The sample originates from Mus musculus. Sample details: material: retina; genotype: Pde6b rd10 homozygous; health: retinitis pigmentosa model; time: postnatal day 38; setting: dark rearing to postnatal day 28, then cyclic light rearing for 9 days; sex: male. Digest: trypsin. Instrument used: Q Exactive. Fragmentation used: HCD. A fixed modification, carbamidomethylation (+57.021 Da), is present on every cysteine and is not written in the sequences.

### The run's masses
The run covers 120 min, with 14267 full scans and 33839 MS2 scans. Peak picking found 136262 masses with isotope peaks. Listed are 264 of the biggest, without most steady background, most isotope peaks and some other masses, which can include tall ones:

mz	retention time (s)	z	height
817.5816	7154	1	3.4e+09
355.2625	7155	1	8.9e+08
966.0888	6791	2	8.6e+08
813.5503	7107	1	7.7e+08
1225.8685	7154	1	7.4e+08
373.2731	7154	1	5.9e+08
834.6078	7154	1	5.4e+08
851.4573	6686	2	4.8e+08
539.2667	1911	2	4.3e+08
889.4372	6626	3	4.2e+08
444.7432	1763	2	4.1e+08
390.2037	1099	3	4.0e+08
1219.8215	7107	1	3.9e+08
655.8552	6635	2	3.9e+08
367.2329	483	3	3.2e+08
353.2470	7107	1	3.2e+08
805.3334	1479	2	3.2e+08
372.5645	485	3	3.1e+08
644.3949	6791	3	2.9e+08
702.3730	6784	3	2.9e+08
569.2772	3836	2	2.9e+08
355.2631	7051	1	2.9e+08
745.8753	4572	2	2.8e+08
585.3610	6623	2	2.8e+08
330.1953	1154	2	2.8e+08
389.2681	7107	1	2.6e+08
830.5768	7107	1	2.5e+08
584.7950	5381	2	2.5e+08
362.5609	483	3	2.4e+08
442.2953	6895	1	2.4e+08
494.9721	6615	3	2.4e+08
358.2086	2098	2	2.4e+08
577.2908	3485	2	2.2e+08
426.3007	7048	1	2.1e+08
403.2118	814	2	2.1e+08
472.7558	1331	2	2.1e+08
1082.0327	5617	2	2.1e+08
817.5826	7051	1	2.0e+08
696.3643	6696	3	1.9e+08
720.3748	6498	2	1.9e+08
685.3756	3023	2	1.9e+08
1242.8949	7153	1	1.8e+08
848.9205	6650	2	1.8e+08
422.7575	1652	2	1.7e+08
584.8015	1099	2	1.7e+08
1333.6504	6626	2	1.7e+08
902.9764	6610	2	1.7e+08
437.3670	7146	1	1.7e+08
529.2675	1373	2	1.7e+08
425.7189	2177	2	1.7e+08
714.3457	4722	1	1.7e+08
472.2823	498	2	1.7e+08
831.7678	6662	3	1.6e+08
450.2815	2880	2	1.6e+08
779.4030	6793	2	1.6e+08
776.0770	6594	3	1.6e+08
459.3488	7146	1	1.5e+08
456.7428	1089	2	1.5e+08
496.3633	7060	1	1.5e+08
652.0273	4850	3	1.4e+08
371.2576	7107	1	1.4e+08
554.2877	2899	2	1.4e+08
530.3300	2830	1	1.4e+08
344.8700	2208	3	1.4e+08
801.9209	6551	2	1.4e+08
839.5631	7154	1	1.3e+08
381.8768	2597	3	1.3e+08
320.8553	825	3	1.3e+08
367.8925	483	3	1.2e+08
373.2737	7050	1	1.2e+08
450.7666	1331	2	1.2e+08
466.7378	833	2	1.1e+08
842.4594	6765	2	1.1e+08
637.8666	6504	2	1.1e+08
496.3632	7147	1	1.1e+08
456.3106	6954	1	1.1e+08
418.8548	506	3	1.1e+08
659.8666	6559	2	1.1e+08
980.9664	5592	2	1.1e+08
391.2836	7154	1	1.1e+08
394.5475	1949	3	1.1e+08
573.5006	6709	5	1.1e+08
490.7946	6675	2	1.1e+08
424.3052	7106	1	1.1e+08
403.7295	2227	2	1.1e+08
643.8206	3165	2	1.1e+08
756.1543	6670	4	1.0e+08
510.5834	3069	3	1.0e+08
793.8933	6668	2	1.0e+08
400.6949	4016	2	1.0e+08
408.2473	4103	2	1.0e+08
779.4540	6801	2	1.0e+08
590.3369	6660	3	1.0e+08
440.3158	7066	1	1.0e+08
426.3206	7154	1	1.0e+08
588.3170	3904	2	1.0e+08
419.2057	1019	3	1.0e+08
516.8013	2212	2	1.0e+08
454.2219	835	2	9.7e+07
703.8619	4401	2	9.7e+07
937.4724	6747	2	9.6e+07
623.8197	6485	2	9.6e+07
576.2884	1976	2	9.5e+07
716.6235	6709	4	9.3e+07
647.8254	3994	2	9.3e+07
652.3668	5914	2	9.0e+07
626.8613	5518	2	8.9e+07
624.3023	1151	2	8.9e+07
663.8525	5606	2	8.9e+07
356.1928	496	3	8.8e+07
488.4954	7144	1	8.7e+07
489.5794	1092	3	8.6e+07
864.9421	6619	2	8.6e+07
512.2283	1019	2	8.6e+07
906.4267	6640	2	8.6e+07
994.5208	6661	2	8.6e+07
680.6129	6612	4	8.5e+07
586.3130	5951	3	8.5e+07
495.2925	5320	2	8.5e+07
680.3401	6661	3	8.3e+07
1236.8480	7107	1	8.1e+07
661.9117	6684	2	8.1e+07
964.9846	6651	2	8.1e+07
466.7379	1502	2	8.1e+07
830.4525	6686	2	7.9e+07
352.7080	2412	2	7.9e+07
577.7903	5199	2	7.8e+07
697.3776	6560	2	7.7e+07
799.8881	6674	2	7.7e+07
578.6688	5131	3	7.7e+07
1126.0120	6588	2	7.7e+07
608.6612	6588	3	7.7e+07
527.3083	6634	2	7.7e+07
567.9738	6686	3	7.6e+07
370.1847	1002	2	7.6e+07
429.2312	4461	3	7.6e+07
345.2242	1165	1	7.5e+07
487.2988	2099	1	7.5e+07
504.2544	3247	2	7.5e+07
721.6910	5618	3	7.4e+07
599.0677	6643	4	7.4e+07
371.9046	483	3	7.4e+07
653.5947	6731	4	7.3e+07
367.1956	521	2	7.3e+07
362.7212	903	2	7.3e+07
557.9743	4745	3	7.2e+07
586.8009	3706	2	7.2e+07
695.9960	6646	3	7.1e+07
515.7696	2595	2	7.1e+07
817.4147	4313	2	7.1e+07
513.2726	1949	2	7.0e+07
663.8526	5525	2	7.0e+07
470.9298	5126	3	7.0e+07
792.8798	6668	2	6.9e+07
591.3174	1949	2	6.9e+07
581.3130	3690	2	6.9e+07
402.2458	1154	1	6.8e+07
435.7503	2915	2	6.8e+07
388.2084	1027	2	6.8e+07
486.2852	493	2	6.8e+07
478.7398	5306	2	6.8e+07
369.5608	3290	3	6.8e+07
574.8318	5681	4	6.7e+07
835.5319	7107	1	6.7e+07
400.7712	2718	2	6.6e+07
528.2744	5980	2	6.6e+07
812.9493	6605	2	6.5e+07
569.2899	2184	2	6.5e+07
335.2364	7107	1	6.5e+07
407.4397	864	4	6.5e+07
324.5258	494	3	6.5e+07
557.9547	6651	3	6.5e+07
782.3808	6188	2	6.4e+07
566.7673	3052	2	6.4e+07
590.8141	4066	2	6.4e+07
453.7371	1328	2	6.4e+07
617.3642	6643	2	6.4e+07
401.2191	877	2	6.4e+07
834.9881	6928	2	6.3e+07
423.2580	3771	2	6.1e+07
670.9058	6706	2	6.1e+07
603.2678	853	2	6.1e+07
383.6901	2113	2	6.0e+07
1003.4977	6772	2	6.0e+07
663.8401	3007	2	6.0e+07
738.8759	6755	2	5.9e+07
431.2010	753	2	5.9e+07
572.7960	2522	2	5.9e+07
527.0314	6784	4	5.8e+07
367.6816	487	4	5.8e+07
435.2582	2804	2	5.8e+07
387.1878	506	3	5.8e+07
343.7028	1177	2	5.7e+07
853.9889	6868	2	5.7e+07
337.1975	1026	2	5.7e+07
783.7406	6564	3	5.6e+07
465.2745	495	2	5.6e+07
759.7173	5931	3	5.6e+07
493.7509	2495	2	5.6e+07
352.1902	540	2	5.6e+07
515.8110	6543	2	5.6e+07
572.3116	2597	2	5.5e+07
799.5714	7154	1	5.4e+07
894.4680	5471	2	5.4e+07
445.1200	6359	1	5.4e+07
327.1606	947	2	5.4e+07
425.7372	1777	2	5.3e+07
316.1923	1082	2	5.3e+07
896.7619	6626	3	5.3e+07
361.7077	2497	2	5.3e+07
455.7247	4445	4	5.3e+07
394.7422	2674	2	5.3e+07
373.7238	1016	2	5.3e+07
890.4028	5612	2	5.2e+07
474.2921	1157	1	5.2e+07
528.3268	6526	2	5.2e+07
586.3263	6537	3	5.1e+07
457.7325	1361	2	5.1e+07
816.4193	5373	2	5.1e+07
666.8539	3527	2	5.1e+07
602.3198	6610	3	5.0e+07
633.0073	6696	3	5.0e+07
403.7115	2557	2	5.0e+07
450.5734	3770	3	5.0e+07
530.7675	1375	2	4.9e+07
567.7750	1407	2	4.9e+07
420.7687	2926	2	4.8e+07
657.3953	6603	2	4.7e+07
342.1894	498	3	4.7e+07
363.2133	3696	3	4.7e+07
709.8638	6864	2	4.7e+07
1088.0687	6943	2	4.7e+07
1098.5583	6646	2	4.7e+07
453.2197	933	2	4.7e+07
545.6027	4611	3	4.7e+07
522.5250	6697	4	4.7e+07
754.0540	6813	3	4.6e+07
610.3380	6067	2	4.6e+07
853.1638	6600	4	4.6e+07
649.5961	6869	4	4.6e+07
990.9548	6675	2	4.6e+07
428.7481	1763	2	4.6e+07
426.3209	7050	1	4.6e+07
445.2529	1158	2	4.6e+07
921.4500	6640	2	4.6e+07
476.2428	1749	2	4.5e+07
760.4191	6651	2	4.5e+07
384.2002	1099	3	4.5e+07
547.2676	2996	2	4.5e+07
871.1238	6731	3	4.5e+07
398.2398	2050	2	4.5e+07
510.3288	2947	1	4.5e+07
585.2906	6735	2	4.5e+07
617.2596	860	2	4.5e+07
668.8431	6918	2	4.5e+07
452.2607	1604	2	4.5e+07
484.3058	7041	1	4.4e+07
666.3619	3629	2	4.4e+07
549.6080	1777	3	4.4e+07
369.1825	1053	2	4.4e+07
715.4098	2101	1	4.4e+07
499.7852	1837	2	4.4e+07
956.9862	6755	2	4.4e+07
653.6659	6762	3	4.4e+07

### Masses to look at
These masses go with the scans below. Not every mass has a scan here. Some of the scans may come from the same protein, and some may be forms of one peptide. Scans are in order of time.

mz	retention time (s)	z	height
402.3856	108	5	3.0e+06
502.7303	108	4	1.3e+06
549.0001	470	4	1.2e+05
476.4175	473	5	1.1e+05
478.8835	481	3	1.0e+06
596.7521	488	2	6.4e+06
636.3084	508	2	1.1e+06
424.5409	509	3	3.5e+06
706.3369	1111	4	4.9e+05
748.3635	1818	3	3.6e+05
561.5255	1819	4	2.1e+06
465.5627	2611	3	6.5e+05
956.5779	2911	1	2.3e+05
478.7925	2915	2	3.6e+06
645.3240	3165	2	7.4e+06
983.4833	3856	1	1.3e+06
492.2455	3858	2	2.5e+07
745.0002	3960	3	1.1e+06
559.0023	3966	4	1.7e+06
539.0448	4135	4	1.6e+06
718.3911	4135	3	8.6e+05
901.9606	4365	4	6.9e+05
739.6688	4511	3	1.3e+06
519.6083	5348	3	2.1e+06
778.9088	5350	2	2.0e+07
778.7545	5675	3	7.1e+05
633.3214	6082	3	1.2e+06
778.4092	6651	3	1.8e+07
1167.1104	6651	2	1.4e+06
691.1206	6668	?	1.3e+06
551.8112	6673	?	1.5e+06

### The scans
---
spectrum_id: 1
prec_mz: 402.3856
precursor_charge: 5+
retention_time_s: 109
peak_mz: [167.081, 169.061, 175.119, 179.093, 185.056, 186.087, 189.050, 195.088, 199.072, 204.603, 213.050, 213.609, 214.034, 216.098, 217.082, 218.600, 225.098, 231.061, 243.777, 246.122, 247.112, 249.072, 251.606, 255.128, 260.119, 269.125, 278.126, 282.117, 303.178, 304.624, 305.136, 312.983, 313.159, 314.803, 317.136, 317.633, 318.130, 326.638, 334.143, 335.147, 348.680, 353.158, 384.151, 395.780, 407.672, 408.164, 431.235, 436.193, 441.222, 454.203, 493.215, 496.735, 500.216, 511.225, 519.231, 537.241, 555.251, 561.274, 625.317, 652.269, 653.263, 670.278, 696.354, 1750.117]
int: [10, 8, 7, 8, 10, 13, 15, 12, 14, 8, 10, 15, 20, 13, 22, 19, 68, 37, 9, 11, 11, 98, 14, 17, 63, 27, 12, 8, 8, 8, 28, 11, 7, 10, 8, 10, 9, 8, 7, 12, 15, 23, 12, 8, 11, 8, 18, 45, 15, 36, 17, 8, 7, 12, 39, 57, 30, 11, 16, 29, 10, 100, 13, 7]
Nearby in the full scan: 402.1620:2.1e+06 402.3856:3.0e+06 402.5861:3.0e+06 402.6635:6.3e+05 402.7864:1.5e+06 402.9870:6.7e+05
Proposed peptides:
* HSGSGHGHGQGQGQAGHQQR - 0.99
From: Filaggrin-2 (Flg2, Q2VIS4), a common contaminant
Fragment assignments: 225.098 is b2, 431.235 is y3, 625.317 is y5, 348.680 is y6^2, 441.222 is y8^2, 696.354 is y6, 407.672 is b9^2, 314.803 is b10^3, 282.117 is b3, 303.178 is y2, 408.164 is b5-H2O, 496.735 is y9-NH3^2, 500.216 is b11^2, 313.159 is y5^2, 175.119 is y1

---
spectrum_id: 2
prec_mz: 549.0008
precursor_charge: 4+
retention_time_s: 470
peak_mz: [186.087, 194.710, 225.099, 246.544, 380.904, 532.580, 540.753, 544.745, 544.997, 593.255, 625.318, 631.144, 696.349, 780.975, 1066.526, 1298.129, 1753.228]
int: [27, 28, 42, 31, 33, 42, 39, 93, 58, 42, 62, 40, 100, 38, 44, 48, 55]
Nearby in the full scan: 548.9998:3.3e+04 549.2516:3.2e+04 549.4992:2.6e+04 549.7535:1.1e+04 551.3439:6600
Proposed peptides:
* HSGSGHGHGQGQGQGQAGHQQR - 0.60
From: Filaggrin-2 (Flg2, Q2VIS4), a common contaminant, if the peptide is right
Fragment assignments: 696.349 is y6, 544.745 is precursor-NH3^4, 625.318 is y5, 544.997 is precursor-NH3^4+i, 1066.526 is y10, 225.099 is b2, 186.087 is internal GQ

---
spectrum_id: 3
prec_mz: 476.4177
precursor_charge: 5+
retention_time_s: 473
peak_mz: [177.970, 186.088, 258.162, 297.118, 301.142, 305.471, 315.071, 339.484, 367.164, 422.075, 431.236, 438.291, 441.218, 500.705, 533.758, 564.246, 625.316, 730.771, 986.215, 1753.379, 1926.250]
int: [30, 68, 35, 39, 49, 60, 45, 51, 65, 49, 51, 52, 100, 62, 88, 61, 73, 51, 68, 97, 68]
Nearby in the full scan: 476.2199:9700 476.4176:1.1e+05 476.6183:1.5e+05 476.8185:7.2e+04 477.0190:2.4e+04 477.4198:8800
Proposed peptides:
* HSGSGHGHGQGQGQGQGQAGHQQR - 0.60
From: a variant or close relative of Filaggrin-2 (Flg2, Q2VIS4), a common contaminant, if the peptide is right
Fragment assignments: 441.218 is y8^2, 533.758 is y10^2, 625.316 is y5, 564.246 is b12^2, 431.236 is y3

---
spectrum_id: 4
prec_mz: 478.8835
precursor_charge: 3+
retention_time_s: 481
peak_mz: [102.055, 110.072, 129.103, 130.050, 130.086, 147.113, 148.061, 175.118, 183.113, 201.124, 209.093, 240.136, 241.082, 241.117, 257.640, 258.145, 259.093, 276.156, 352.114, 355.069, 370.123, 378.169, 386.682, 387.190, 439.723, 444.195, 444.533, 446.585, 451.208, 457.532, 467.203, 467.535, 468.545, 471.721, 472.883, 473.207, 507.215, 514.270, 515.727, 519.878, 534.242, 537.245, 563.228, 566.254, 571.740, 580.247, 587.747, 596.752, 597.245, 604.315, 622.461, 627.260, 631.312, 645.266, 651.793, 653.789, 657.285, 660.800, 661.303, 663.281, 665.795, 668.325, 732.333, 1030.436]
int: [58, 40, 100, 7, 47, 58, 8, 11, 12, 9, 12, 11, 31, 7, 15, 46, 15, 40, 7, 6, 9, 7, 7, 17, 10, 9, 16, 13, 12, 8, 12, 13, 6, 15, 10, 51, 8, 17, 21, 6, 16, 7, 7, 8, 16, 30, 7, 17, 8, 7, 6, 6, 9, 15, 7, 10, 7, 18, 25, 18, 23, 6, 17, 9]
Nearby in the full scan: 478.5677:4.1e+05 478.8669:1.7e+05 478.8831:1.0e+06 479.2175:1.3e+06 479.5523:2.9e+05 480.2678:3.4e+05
Proposed peptides:
* NKRDEEEEEEK - 0.99
From: Calnexin (Canx, P35564)
Fragment assignments: 129.103 is y1-H2O, 147.113 is y1, 102.055 is imm(E), 473.207 is precursor-NH3^3, 130.086 is y1-NH3, 258.145 is y2-H2O, 276.156 is y2, 241.082 is internal EE-H2O, 580.247 is b9^2, 661.303 is y10^2+i, 515.727 is b8^2, 660.800 is y10^2, 663.281 is y5, 387.190 is y3-H2O, 596.752 is y9^2, 514.270 is b4, 534.242 is y4, 571.740 is b9-NH3^2, 259.093 is internal EE, 257.640 is b4^2, 645.266 is y5-H2O, 451.208 is b7^2, 472.883 is precursor-H2O^3, 1030.436 is b8, 507.215 is b8-NH3^2, 587.747 is y9-H2O^2, 386.682 is b6^2, 378.169 is b6-NH3^2, 651.793 is y10-H2O^2

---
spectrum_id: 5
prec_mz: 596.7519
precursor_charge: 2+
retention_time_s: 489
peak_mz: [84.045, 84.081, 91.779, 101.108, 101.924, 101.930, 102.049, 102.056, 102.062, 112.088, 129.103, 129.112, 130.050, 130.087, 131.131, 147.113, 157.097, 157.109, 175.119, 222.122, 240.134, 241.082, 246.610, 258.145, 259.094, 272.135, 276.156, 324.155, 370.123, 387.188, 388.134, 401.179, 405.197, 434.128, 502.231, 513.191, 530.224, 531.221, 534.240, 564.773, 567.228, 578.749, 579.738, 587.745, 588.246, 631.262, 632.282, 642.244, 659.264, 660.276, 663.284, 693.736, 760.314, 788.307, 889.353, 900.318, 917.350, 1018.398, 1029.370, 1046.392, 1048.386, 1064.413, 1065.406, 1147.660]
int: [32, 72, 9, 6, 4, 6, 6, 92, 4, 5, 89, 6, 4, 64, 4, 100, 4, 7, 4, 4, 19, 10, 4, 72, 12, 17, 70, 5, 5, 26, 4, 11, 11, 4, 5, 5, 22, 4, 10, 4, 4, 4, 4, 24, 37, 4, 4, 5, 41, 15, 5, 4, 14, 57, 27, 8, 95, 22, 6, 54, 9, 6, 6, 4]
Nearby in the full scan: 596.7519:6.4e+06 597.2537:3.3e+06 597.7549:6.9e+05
Against scan 4, the neutral mass is about 242.14 Da lighter. The peaks in common include scan 4's y1, y2, y4 and y5. Shifted by that mass: scan 4's b4 to 272.135 (b2 here), b8 to 788.307 (b6 here).
Proposed peptides:
* RDEEEEEEK - 0.99
From: Calnexin (Canx, P35564)
Fragment assignments: 147.113 is y1, 917.350 is b7, 102.056 is imm(E), 129.103 is y1-H2O, 84.081 is imm(K-NH3), 258.145 is y2-H2O, 276.156 is y2, 130.087 is y1-NH3, 788.307 is b6, 1046.392 is b8, 659.264 is b5, 84.045 is imm(E-H2O), 889.353 is a7, 387.188 is y3-H2O, 587.745 is precursor-H2O^2, 1018.398 is a8, 530.224 is b4, 272.135 is b2, 760.314 is a6, 259.094 is internal EE, 401.179 is b3, 405.197 is y3, 241.082 is internal EE-H2O, 534.240 is y4, 900.318 is b7-NH3, 129.112 is a1, 101.108 is imm(K), 1029.370 is b8-NH3, 513.191 is b4-NH3, 112.088 is imm(R-NH3), 370.123 is internal EEE-H2O, 663.284 is y5, 388.134 is internal EEE

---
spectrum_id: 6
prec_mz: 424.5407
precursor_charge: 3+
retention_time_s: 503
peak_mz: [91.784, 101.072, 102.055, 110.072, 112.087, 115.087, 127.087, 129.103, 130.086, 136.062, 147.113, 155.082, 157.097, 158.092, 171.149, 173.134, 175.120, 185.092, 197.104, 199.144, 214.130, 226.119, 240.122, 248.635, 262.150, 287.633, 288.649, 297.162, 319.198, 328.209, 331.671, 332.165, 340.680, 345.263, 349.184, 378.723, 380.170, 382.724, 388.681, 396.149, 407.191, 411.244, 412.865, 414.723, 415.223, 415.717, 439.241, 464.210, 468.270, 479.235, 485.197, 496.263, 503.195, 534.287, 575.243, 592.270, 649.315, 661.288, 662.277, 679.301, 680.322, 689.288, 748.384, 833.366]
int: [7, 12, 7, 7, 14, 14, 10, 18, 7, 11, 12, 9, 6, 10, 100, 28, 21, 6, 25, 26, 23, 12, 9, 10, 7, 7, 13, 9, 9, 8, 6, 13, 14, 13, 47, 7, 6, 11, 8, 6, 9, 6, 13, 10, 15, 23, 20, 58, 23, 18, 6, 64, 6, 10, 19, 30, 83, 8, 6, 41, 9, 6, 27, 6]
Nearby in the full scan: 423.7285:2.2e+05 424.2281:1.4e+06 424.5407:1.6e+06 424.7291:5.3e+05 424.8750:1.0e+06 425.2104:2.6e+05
Proposed peptides:
* GRPQGPSQDSSR - 0.99
From: Filaggrin-2 (Flg2, Q2VIS4), a common contaminant
Fragment assignments: 496.263 is b5, 464.210 is y4, 349.184 is y3, 679.301 is y6, 592.270 is y5, 197.104 is b2-NH3, 468.270 is a5, 214.130 is b2, 175.120 is y1, 439.241 is b4, 575.243 is y5-NH3, 479.235 is b5-NH3, 340.680 is b7^2, 112.087 is imm(R-NH3), 332.165 is b7-NH3^2, 288.649 is b6-NH3^2, 226.119 is internal PQ, 101.072 is imm(Q), 248.635 is b5^2, 127.087 is internal GP-CO, 158.092 is y1-NH3, 297.162 is b6^2, 240.122 is b5-NH3^2, 155.082 is internal GP, 661.288 is y6-H2O, 388.681 is y7^2, 287.633 is y5-H2O^2, 262.150 is y2, 185.092 is internal PS, 157.097 is internal PS-CO, 380.170 is y7-NH3^2, 411.244 is a4, 331.671 is b7-H2O^2, 662.277 is y6-NH3, 833.366 is y8

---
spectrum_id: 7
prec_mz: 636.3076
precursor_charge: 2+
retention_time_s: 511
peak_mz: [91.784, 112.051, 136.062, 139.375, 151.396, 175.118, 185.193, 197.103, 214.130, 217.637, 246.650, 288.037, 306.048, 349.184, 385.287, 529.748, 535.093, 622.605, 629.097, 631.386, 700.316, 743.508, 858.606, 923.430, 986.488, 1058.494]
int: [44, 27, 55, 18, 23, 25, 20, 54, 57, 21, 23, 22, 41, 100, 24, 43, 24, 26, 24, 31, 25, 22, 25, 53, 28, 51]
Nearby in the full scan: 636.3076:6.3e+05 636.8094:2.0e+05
Same neutral mass as scan 6, in a different charge state and at about the same time. The peaks in common include that scan's b2, y1 and y3.
Proposed peptides:
* GRPQGPSQDSSR - 0.90
From: Filaggrin-2 (Flg2, Q2VIS4), a common contaminant
Fragment assignments: 349.184 is y3, 214.130 is b2, 197.103 is b2-NH3, 923.430 is b9, 1058.494 is y10, 529.748 is y10^2, 175.118 is y1

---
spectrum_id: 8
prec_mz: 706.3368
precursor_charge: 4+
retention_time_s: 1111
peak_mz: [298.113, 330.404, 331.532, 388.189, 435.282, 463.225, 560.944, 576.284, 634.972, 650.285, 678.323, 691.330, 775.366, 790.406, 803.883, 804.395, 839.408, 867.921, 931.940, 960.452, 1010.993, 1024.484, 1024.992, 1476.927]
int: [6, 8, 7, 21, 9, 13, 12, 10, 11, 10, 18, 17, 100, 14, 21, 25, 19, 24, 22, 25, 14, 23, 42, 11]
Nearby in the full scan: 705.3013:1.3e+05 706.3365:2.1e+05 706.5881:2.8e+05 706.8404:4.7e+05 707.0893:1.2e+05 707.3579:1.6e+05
Proposed peptides:
* GRPQGPSQDSSRQPQAGQGQPSQSGSGR - 0.90
From: Filaggrin-2 (Flg2, Q2VIS4), a common contaminant
Fragment assignments: 775.366 is y8, 1024.992 is b20^2+i, 960.452 is y10, 867.921 is b17^2, 1024.484 is b20^2, 931.940 is b18^2, 388.189 is y8^2, 803.883 is b15^2, 839.408 is b16^2, 678.323 is y7, 691.330 is b13^2, 790.406 is b8-H2O, 463.225 is y5, 576.284 is b6-NH3

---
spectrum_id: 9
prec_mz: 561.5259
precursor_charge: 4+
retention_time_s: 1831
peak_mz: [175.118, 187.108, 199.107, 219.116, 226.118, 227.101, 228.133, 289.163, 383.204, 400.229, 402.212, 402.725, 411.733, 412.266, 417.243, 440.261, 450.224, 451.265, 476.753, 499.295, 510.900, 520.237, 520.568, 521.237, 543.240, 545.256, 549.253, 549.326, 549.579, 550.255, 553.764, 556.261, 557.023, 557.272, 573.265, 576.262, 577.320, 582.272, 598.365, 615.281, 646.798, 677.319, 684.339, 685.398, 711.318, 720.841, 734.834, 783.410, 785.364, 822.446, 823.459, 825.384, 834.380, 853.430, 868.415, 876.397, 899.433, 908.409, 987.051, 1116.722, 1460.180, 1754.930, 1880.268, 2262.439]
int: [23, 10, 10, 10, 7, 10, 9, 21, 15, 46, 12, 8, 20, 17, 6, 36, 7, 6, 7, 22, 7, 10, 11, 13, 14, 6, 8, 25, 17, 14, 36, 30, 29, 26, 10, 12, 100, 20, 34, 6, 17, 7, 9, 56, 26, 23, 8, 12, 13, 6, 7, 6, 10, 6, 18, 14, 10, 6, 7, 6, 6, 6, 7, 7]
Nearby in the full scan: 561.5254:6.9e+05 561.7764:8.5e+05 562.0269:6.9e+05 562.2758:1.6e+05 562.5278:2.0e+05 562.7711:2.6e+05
Proposed peptides:
* RSPVHPESSEGEEHSVVPQR - 0.99
From: Filaggrin-2 (Flg2, Q2VIS4), a common contaminant
Fragment assignments: 577.320 is b5, 685.398 is y6, 400.229 is y3, 440.261 is b4, 553.764 is b10^2, 598.365 is y5, 556.261 is y15^3, 557.023 is precursor-H2O^4, 557.272 is precursor-NH3^4, 711.318 is b13^2, 549.326 is a5, 720.841 is y13^2, 175.118 is y1, 499.295 is y4, 289.163 is b5^2, 411.733 is y7^2, 582.272 is b11^2, 412.266 is a4, 646.798 is b12^2, 383.204 is y3-NH3, 785.364 is y14^2, 402.212 is b7^2, 520.568 is b14^3+i, 199.107 is internal PE-CO, 187.108 is internal SV, 227.101 is internal PE, 520.237 is b14^3, 573.265 is b11-H2O^2, 549.253 is b15^3, 402.725 is y7-H2O^2, 677.319 is y12^2, 226.118 is internal PQ, 825.384 is y15-NH3^2, 545.256 is b10-NH3^2, 615.281 is b17^3, 822.446 is y7

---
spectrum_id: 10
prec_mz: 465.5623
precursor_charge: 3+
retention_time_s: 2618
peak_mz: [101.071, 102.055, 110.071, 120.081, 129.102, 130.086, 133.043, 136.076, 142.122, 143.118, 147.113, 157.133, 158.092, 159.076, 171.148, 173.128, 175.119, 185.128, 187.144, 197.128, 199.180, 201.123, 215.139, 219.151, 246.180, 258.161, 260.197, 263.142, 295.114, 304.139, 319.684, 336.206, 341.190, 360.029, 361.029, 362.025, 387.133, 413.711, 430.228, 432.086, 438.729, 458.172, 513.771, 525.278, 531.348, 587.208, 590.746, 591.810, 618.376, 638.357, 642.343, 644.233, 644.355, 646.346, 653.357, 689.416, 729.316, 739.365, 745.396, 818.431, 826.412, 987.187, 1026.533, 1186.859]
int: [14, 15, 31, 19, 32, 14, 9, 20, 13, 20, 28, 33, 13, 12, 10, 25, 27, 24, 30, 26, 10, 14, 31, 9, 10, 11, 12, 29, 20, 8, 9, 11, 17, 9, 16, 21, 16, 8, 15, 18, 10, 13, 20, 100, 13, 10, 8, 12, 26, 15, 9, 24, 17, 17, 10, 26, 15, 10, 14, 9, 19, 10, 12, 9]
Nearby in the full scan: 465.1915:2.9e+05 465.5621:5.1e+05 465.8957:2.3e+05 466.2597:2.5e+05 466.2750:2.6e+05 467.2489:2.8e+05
Proposed peptides:
* PCEAEGILPSHGK - 0.99
From: NADH:ubiquinone oxidoreductase core subunit V3 (Ndufv3, Q3U422)
Fragment assignments: 525.278 is y5, 129.102 is y1-H2O, 110.071 is imm(H), 263.142 is y5^2, 147.113 is y1, 644.233 is b6, 341.190 is y3, 387.133 is b3, 102.055 is imm(E), 638.357 is y6, 130.086 is y1-NH3, 458.172 is b4, 587.208 is b5, 133.043 is imm(C(cam)), 319.684 is y6^2

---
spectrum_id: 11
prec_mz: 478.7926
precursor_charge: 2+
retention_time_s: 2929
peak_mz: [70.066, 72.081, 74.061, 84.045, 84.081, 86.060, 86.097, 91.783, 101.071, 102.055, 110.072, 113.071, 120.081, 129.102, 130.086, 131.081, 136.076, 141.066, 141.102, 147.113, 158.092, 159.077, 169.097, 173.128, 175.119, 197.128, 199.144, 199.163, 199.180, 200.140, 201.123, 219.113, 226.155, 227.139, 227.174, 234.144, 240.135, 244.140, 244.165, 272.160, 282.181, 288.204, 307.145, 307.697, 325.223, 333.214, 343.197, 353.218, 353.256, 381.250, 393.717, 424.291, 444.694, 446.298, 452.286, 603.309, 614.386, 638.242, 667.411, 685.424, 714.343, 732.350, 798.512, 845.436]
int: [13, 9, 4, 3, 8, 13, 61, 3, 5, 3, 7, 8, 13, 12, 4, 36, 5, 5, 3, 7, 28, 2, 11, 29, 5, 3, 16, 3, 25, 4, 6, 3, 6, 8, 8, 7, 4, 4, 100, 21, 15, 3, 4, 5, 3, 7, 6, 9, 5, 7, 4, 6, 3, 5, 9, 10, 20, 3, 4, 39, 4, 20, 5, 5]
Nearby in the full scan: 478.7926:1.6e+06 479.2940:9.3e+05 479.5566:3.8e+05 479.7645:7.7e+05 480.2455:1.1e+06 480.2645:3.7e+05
Proposed peptides:
* ASLAPEKLK - 0.99
From: LisH domain-containing protein ARMC9 (Armc9, Q9D2I5)
Fragment assignments: 244.165 is a3, 86.097 is imm(L/I), 685.424 is y6, 131.081 is a2, 173.128 is internal SL-CO, 272.160 is b3, 614.386 is y5, 282.181 is internal LAP, 70.066 is imm(P), 129.102 is y1-H2O, 169.097 is internal AP, 84.081 is imm(K-NH3), 147.113 is y1, 201.123 is internal SL, 343.197 is b4, 307.697 is y5^2, 798.512 is y7, 141.066 is b2-H2O, 130.086 is y1-NH3, 667.411 is y6-H2O, 84.045 is imm(E-H2O), 141.102 is internal AP-CO, 102.055 is imm(E), 159.077 is b2

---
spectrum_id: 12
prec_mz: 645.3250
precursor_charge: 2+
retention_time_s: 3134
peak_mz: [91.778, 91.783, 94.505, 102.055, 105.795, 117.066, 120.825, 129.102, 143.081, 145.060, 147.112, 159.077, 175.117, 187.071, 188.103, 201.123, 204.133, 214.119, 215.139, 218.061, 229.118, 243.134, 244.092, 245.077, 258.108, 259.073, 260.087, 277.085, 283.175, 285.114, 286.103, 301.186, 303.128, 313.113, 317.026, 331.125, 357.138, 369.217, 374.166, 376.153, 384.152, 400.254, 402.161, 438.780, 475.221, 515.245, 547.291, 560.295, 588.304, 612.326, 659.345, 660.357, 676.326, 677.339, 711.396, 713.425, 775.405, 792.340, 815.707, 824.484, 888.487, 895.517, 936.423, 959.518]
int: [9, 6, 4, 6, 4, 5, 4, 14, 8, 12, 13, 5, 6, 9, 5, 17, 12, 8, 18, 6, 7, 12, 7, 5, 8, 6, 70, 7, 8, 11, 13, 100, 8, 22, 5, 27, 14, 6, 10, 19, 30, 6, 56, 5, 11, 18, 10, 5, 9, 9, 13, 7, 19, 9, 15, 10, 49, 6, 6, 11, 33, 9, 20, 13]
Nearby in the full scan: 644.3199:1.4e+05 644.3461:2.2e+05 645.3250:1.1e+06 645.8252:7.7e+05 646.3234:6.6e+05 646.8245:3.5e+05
Proposed peptides: no reliable match

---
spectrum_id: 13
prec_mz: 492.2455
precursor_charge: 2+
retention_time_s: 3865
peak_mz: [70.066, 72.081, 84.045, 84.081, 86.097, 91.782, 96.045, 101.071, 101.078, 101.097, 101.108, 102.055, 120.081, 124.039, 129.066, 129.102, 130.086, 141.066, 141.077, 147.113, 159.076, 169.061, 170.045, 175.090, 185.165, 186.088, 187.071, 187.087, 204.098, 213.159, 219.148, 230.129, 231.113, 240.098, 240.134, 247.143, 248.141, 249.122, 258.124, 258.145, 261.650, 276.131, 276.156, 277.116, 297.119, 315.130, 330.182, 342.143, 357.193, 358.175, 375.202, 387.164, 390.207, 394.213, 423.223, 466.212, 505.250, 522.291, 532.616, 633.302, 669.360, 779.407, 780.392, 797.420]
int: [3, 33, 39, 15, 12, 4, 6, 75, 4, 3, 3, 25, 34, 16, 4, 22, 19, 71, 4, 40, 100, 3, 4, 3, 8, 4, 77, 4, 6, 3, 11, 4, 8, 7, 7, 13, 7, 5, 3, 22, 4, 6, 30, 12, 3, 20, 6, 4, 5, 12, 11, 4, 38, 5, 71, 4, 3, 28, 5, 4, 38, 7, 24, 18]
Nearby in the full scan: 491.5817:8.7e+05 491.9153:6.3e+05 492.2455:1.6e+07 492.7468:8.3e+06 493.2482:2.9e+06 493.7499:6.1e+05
Proposed peptides:
* GEQFVFEK - 0.99
From: Beta-crystallin B2 (Crybb2, P62696)
Fragment assignments: 159.076 is a2, 187.071 is b2, 101.071 is imm(Q), 423.223 is y3, 147.113 is y1, 84.045 is imm(E-H2O), 390.207 is y6-H2O^2, 669.360 is y5, 120.081 is imm(F), 72.081 is imm(V), 276.156 is y2, 522.291 is y4, 102.055 is imm(E), 780.392 is y6-NH3, 258.145 is y2-H2O, 129.102 is y1-H2O, 315.130 is b3, 130.086 is y1-NH3, 797.420 is y6, 84.081 is imm(K-NH3), 247.143 is internal FV, 277.116 is internal FE, 219.148 is internal FV-CO, 375.202 is internal QFV, 779.407 is y6-H2O, 394.213 is internal FVF, 249.122 is internal FE-CO, 261.650 is y4^2, 297.119 is b3-H2O, 101.108 is imm(K), 169.061 is b2-H2O

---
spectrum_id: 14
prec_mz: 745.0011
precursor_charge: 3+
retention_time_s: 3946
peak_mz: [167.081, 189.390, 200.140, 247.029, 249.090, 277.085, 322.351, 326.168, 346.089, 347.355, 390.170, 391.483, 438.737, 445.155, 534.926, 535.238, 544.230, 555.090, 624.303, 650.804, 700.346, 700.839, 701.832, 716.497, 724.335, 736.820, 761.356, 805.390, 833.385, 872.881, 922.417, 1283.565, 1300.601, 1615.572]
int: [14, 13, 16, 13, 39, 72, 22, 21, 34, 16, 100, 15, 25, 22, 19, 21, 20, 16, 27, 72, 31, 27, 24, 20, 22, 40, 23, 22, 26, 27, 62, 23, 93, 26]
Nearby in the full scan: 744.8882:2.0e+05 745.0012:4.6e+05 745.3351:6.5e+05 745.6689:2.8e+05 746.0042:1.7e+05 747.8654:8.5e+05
Proposed peptides:
* M[Oxidation]EIVDDDVPSFHAHGYQEK - 0.90
From: Beta-crystallin B2 (Crybb2, P62696)
Fragment assignments: 390.170 is b3, 1300.601 is y11, 650.804 is y11^2, 277.085 is b2, 922.417 is y16^2, 736.820 is b13^2, 249.090 is a2, 346.089 is internal DDD, 700.346 is y12^2, 872.881 is y15^2, 624.303 is y5, 761.356 is y6, 1283.565 is y11-NH3, 445.155 is internal VDDD, 326.168 is b3-CH4SO

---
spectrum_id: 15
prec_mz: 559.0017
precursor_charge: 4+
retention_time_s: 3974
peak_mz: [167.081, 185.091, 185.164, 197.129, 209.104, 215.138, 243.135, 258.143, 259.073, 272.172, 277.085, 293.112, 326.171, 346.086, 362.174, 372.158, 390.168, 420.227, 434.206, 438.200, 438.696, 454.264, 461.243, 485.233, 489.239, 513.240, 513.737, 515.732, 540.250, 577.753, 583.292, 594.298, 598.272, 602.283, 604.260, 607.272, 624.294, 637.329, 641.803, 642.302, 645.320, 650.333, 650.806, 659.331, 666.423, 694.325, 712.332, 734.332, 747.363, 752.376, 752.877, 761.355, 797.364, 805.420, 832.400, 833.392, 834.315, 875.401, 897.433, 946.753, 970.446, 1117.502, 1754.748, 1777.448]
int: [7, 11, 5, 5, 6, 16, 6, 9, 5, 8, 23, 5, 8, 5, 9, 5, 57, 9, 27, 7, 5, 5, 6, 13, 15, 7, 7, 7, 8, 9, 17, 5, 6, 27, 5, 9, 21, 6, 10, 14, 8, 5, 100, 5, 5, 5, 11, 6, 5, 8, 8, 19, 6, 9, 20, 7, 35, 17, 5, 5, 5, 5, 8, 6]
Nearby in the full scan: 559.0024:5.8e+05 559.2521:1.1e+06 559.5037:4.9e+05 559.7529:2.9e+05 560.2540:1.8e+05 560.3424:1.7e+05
The same neutral mass as scan 14, at another charge and at about the same time. The peaks in common include scan 14's b2, b3, y5, y6 and y11^2.
Proposed peptides:
* M[Oxidation]EIVDDDVPSFHAHGYQEK - 0.99
From: Beta-crystallin B2 (Crybb2, P62696)
Fragment assignments: 650.806 is y11^2, 390.168 is b3, 834.315 is b7, 434.206 is y11^3, 602.283 is y10^2, 277.085 is b2, 624.294 is y5, 832.400 is y7, 761.355 is y6, 215.138 is internal EI-CO, 489.239 is b4, 642.302 is y11-NH3^2, 485.233 is y8^2, 185.091 is internal PS, 641.803 is y11-H2O^2, 258.143 is y2-H2O, 362.174 is a3, 607.272 is y5-NH3, 326.171 is b3-CH4SO, 167.081 is internal PS-H2O, 209.104 is internal HA, 243.135 is internal EI, 461.243 is a4, 259.073 is b2-H2O, 197.129 is internal VP, 970.446 is y17-NH3^2, 346.086 is internal DDD, 604.260 is b5, 372.158 is b3-H2O

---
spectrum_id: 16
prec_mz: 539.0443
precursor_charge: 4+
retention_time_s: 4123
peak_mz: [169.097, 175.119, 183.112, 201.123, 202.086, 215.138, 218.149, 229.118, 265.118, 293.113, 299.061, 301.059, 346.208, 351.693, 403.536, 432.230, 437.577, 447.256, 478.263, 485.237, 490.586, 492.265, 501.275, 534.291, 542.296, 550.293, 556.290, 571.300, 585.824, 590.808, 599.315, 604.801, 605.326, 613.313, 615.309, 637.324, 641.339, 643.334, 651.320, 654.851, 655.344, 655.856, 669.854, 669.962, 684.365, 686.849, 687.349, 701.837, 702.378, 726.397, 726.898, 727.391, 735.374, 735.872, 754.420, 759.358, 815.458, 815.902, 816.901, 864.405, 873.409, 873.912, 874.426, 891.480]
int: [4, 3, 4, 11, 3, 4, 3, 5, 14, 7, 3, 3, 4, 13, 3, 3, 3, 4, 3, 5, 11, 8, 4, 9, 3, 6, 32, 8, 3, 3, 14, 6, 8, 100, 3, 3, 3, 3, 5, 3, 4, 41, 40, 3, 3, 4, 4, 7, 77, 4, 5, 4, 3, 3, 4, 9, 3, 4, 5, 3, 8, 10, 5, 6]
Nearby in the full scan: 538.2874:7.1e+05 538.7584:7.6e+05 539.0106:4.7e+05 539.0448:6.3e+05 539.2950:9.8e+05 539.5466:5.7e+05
Proposed peptides:
* LWRDGRGAAQNIIPASTGAAK - 0.99
From: Glyceraldehyde-3-phosphate dehydrogenase (Gapdh, P16858)
Fragment assignments: 613.313 is b11^2, 702.378 is y8, 669.854 is b12^2, 556.290 is b10^2, 351.693 is y8^2, 201.123 is y2-NH3, 534.291 is y6, 492.265 is b9^2, 571.300 is b4, 605.326 is y7, 604.801 is b11-NH3^2, 726.898 is b13^2+i, 485.237 is internal PASTGA, 726.397 is b13^2, 346.208 is y4, 754.420 is y16-H2O^2, 169.097 is internal PA, 447.256 is y5, 684.365 is y8-H2O, 218.149 is y2, 815.458 is y9, 585.824 is y12^2

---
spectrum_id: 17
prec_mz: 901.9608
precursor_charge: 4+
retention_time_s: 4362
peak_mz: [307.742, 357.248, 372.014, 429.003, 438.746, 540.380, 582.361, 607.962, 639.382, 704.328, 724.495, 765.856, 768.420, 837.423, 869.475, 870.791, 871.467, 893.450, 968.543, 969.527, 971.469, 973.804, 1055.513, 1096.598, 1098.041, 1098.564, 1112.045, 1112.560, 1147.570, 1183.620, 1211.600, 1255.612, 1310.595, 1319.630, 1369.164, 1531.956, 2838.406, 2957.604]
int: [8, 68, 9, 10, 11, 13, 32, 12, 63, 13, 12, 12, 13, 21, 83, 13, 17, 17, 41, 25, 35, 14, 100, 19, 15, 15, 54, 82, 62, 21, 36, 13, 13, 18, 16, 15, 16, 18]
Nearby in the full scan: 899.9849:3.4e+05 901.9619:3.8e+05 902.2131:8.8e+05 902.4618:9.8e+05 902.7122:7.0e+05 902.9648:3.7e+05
Proposed peptides:
* SLDGAAAAESTDRSPRPTSAPAIAQSQVTEGPGAPIK - 0.90
From: Protein 4.1 (Epb41, P48193)
Fragment assignments: 1055.513 is b22^2, 869.475 is y9, 357.248 is y3, 639.382 is y7, 1147.570 is b24^2, 1112.045 is b23^2, 968.543 is y10, 1211.600 is b25^2, 971.469 is b20^2, 582.361 is y6, 1183.620 is y12, 1096.598 is y11, 768.420 is y8

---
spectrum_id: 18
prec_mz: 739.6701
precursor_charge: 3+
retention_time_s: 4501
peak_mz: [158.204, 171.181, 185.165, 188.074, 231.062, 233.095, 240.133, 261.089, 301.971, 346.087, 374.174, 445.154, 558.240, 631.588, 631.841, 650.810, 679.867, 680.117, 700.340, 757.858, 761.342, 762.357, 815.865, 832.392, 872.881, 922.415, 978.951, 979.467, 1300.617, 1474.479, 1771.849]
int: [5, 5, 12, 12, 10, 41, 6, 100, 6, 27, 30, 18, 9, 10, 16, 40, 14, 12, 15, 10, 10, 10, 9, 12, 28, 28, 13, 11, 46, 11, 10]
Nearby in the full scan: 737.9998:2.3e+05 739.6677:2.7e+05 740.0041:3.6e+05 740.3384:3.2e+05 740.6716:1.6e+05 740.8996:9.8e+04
Relative to scan 15, this peptide measures about 15.99 Da lighter. Recurring here: that scan's y7 and y11^2. Moved by the same mass: that scan's b2 to 261.089, b3 to 374.174.
Proposed peptides:
* MEIVDDDVPSFHAHGYQEK - 0.90
From: Beta-crystallin B2 (Crybb2, P62696)
Fragment assignments: 261.089 is b2, 1300.617 is y11, 233.095 is a2, 650.810 is y11^2, 374.174 is b3, 922.415 is y16^2, 872.881 is y15^2, 346.087 is internal DDD, 445.154 is internal VDDD, 700.340 is y12^2, 978.951 is y17^2, 832.392 is y7, 757.858 is y13^2, 231.062 is internal DD

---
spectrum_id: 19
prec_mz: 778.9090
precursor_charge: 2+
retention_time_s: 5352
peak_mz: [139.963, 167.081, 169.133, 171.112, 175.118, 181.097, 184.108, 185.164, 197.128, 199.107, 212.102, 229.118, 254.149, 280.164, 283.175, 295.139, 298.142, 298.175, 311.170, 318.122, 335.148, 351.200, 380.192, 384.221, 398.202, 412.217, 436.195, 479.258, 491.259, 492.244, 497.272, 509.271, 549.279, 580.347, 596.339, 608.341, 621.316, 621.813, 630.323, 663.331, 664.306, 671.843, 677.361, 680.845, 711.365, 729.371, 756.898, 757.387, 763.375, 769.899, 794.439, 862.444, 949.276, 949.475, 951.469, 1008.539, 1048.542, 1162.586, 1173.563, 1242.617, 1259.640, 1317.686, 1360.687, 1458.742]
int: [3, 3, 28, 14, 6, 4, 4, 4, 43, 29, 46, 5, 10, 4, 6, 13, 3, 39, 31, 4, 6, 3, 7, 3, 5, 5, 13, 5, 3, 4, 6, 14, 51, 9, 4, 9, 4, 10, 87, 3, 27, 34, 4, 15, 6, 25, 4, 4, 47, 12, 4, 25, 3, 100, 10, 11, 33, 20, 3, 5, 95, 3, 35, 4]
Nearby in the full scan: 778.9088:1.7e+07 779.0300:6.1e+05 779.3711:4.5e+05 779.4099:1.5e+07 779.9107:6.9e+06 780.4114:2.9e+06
Proposed peptides:
* VPTPNVSVVDLTCR - 0.99
From: Glyceraldehyde-3-phosphate dehydrogenase (Gapdh, P16858) (or a close relative)
Fragment assignments: 949.475 is y8, 1259.640 is y11, 630.323 is y11^2, 549.279 is y4, 763.375 is y6, 212.102 is internal PN, 197.128 is b2, 298.175 is b3, 1360.687 is y12, 671.843 is y12-H2O^2, 1048.542 is y9, 311.170 is internal PNV, 199.107 is internal PT, 169.133 is a2, 664.306 is y5, 862.444 is y7, 729.371 is y13^2, 1162.586 is y10, 680.845 is y12^2, 171.112 is internal PT-CO, 509.271 is b5, 436.195 is y3, 769.899 is precursor-H2O^2, 1008.539 is b10, 621.813 is y11-NH3^2, 608.341 is b6, 580.347 is a6, 175.118 is y1, 335.148 is y2, 497.272 is internal PNVSV, 398.202 is internal PNVS, 229.118 is internal DL, 1242.617 is y11-NH3, 412.217 is internal TPNV, 492.244 is b5-NH3, 794.439 is b8, 318.122 is y2-NH3, 621.316 is y11-H2O^2, 677.361 is b7-H2O, 184.108 is internal PN-CO, 596.339 is internal PNVSVV, 181.097 is internal PT-H2O, 280.164 is b3-H2O, 491.259 is b5-H2O

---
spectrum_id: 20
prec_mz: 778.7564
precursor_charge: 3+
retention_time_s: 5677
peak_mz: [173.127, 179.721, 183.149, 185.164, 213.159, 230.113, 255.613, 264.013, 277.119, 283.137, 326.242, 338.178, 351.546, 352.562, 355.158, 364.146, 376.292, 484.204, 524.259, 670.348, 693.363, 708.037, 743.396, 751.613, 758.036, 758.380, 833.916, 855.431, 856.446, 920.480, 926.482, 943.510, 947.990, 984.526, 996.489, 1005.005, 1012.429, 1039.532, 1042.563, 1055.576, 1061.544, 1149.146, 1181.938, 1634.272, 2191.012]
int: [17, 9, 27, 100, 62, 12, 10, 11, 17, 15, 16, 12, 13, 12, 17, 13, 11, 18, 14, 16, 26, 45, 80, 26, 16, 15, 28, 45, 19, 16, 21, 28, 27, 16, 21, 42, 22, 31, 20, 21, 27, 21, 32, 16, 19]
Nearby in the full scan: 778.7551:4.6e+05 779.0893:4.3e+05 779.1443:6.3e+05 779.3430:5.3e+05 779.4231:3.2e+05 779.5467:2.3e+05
Proposed peptides:
* LVINGKPITIFQERDPTNIK, carrying a potassium ion in place of a proton (+37.956 Da) at an undetermined site - 0.40
From: Glyceraldehyde-3-phosphate dehydrogenase (Gapdh, P16858), if the peptide is right
Fragment assignments: 185.164 is a2, 213.159 is b2, 708.037 is y18^3, 855.431 is y14^2, 1005.005 is y17^2, 947.990 is y16^2, 1061.544 is y18^2, 996.489 is y17-NH3^2, 326.242 is b3, 670.348 is y6-NH3

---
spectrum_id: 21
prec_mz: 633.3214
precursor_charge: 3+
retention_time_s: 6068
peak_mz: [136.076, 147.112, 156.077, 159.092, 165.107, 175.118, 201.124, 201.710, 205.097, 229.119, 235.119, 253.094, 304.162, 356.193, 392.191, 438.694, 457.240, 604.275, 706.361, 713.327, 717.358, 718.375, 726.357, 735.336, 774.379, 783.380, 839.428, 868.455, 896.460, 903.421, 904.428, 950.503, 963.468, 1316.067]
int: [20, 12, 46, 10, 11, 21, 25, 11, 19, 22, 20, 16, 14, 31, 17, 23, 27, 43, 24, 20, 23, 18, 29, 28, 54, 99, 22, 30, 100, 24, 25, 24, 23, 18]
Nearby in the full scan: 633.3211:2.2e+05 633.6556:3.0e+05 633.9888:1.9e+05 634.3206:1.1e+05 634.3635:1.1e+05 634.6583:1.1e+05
Proposed peptides:
* VIHDNFGIVEGLM[Oxidation]TTVH - 0.99
From: Glyceraldehyde-3-phosphate dehydrogenase (Gapdh, P16858)
Fragment assignments: 896.460 is b8, 783.380 is b7, 774.379 is y7, 156.077 is y1, 604.275 is y5, 356.193 is y3, 726.357 is b6, 457.240 is y4, 904.428 is y8+i, 201.124 is internal TV, 903.421 is y8, 717.358 is y6, 839.428 is y8-CH4SO, 229.119 is internal VE, 205.097 is internal FG, 392.191 is b7^2, 253.094 is internal HD

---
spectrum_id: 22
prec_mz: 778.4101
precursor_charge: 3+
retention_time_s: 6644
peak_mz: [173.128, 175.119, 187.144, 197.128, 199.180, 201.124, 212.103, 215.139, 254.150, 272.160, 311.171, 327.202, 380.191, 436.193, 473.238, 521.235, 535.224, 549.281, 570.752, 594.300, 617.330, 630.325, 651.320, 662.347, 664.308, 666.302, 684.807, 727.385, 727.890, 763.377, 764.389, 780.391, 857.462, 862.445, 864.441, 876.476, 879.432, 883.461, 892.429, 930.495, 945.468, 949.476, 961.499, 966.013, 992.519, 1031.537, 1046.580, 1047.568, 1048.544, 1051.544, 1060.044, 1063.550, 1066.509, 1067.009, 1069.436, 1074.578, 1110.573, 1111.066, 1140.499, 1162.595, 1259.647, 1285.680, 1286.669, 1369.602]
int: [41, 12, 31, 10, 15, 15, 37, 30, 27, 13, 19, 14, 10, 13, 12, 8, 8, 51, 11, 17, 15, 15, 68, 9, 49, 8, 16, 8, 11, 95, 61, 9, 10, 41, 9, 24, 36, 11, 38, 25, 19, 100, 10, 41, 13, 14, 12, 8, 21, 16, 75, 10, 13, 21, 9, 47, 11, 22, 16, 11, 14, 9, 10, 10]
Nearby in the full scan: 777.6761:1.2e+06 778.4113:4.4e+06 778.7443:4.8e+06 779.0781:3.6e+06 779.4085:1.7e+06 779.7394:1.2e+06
Compared with scan 19, the neutral mass is about 776.41 Da heavier. Shared peaks include that scan's y5, y6, y7, y8, y9, y10, y11 and y11^2. Shifted by that mass: that scan's b3 to 1074.578 (b10 here), b5 to 1285.680 (b12 here).
Proposed peptides:
* LTGMAFRVPTPNVSVVDLTCR - 0.99
From: Glyceraldehyde-3-phosphate dehydrogenase (Gapdh, P16858) (or a close relative)
Fragment assignments: 949.476 is y8, 763.377 is y6, 1060.044 is y19^2, 549.281 is y4, 664.308 is y5, 1074.578 is b10, 862.445 is y7, 966.013 is y17^2, 212.103 is internal PN, 187.144 is a2, 215.139 is b2, 254.150 is b3-H2O, 930.495 is y16^2, 876.476 is b8, 1111.066 is y20^2+i, 1048.544 is y9, 311.171 is internal PNV, 630.325 is y11^2, 1031.537 is y18^2, 1259.647 is y11, 436.193 is y3, 272.160 is b3, 1046.580 is a10, 175.119 is y1, 727.890 is b14-H2O^2+i, 1110.573 is y20^2, 1162.595 is y10, 197.128 is b2-H2O, 1285.680 is b12, 727.385 is b14-H2O^2

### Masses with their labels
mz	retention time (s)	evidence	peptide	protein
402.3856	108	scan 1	HSGSGHGHGQGQGQAGHQQR	Flg2, a contaminant
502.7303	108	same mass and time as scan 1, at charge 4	HSGSGHGHGQGQGQAGHQQR	Flg2, a contaminant
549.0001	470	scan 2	HSGSGHGHGQGQGQGQAGHQQR (uncertain)	Flg2, a contaminant, if the peptide is right
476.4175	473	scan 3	HSGSGHGHGQGQGQGQGQAGHQQR (uncertain)	a variant or close relative of Flg2, a contaminant, if the peptide is right
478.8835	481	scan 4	NKRDEEEEEEK	Canx
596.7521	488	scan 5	RDEEEEEEK	Canx
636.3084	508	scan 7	GRPQGPSQDSSR	Flg2, a contaminant
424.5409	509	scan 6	GRPQGPSQDSSR	Flg2, a contaminant
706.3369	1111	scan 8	GRPQGPSQDSSRQPQAGQGQPSQSGSGR	Flg2, a contaminant
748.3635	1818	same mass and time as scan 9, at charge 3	RSPVHPESSEGEEHSVVPQR	Flg2, a contaminant
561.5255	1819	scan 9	RSPVHPESSEGEEHSVVPQR	Flg2, a contaminant
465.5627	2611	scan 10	PCEAEGILPSHGK	Ndufv3
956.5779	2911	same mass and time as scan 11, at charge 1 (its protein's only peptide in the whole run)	ASLAPEKLK	Armc9 (rests on one peptide)
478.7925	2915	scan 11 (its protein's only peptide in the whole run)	ASLAPEKLK	Armc9 (rests on one peptide)
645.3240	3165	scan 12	unknown	-
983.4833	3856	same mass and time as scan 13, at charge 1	GEQFVFEK	Crybb2
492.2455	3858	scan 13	GEQFVFEK	Crybb2
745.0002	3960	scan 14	M[Oxidation]EIVDDDVPSFHAHGYQEK	Crybb2
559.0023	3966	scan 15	M[Oxidation]EIVDDDVPSFHAHGYQEK	Crybb2
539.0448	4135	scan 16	LWRDGRGAAQNIIPASTGAAK	Gapdh
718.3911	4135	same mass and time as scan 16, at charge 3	LWRDGRGAAQNIIPASTGAAK	Gapdh
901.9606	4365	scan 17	SLDGAAAAESTDRSPRPTSAPAIAQSQVTEGPGAPIK	Epb41
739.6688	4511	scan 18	MEIVDDDVPSFHAHGYQEK	Crybb2
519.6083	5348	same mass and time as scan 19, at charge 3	VPTPNVSVVDLTCR	Gapdh (or a close relative)
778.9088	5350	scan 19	VPTPNVSVVDLTCR	Gapdh (or a close relative)
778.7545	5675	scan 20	LVINGKPITIFQERDPTNIK with a potassium ion in place of a proton (+37.956 Da) (unlocalised) (only a guess)	Gapdh, if the peptide is right
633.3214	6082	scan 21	VIHDNFGIVEGLM[Oxidation]TTVH	Gapdh
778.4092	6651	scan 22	LTGMAFRVPTPNVSVVDLTCR	Gapdh (or a close relative)
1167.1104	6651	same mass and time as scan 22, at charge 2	LTGMAFRVPTPNVSVVDLTCR	Gapdh (or a close relative)
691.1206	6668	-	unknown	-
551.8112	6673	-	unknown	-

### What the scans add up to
- Scans 1, 6, 7, 8 and 9: 4 peptides of Filaggrin-2 (Flg2, Q2VIS4), a common contaminant. These scans cover residues 1010-1021, 1139-1158, 1166-1193 and 1197-1216 of its 2362 residues. Scans 2 and 3 may belong here too.
- Scans 4 and 5: 2 peptides of Calnexin (Canx, P35564). These scans cover residues 536-546 of its 591 residues.
- Scans 13, 14, 15 and 18: 2 peptides of Beta-crystallin B2 (Crybb2, P62696). These scans cover residues 69-76 and 122-140 of its 205 residues.
- Scans 16, 19, 21 and 22: 4 peptides of Glyceraldehyde-3-phosphate dehydrogenase (Gapdh, P16858). These scans cover residues 161-177, 193-213 and 226-246 of its 333 residues. 2 of the peptides could also come from a close relative. Scan 20 may belong here too.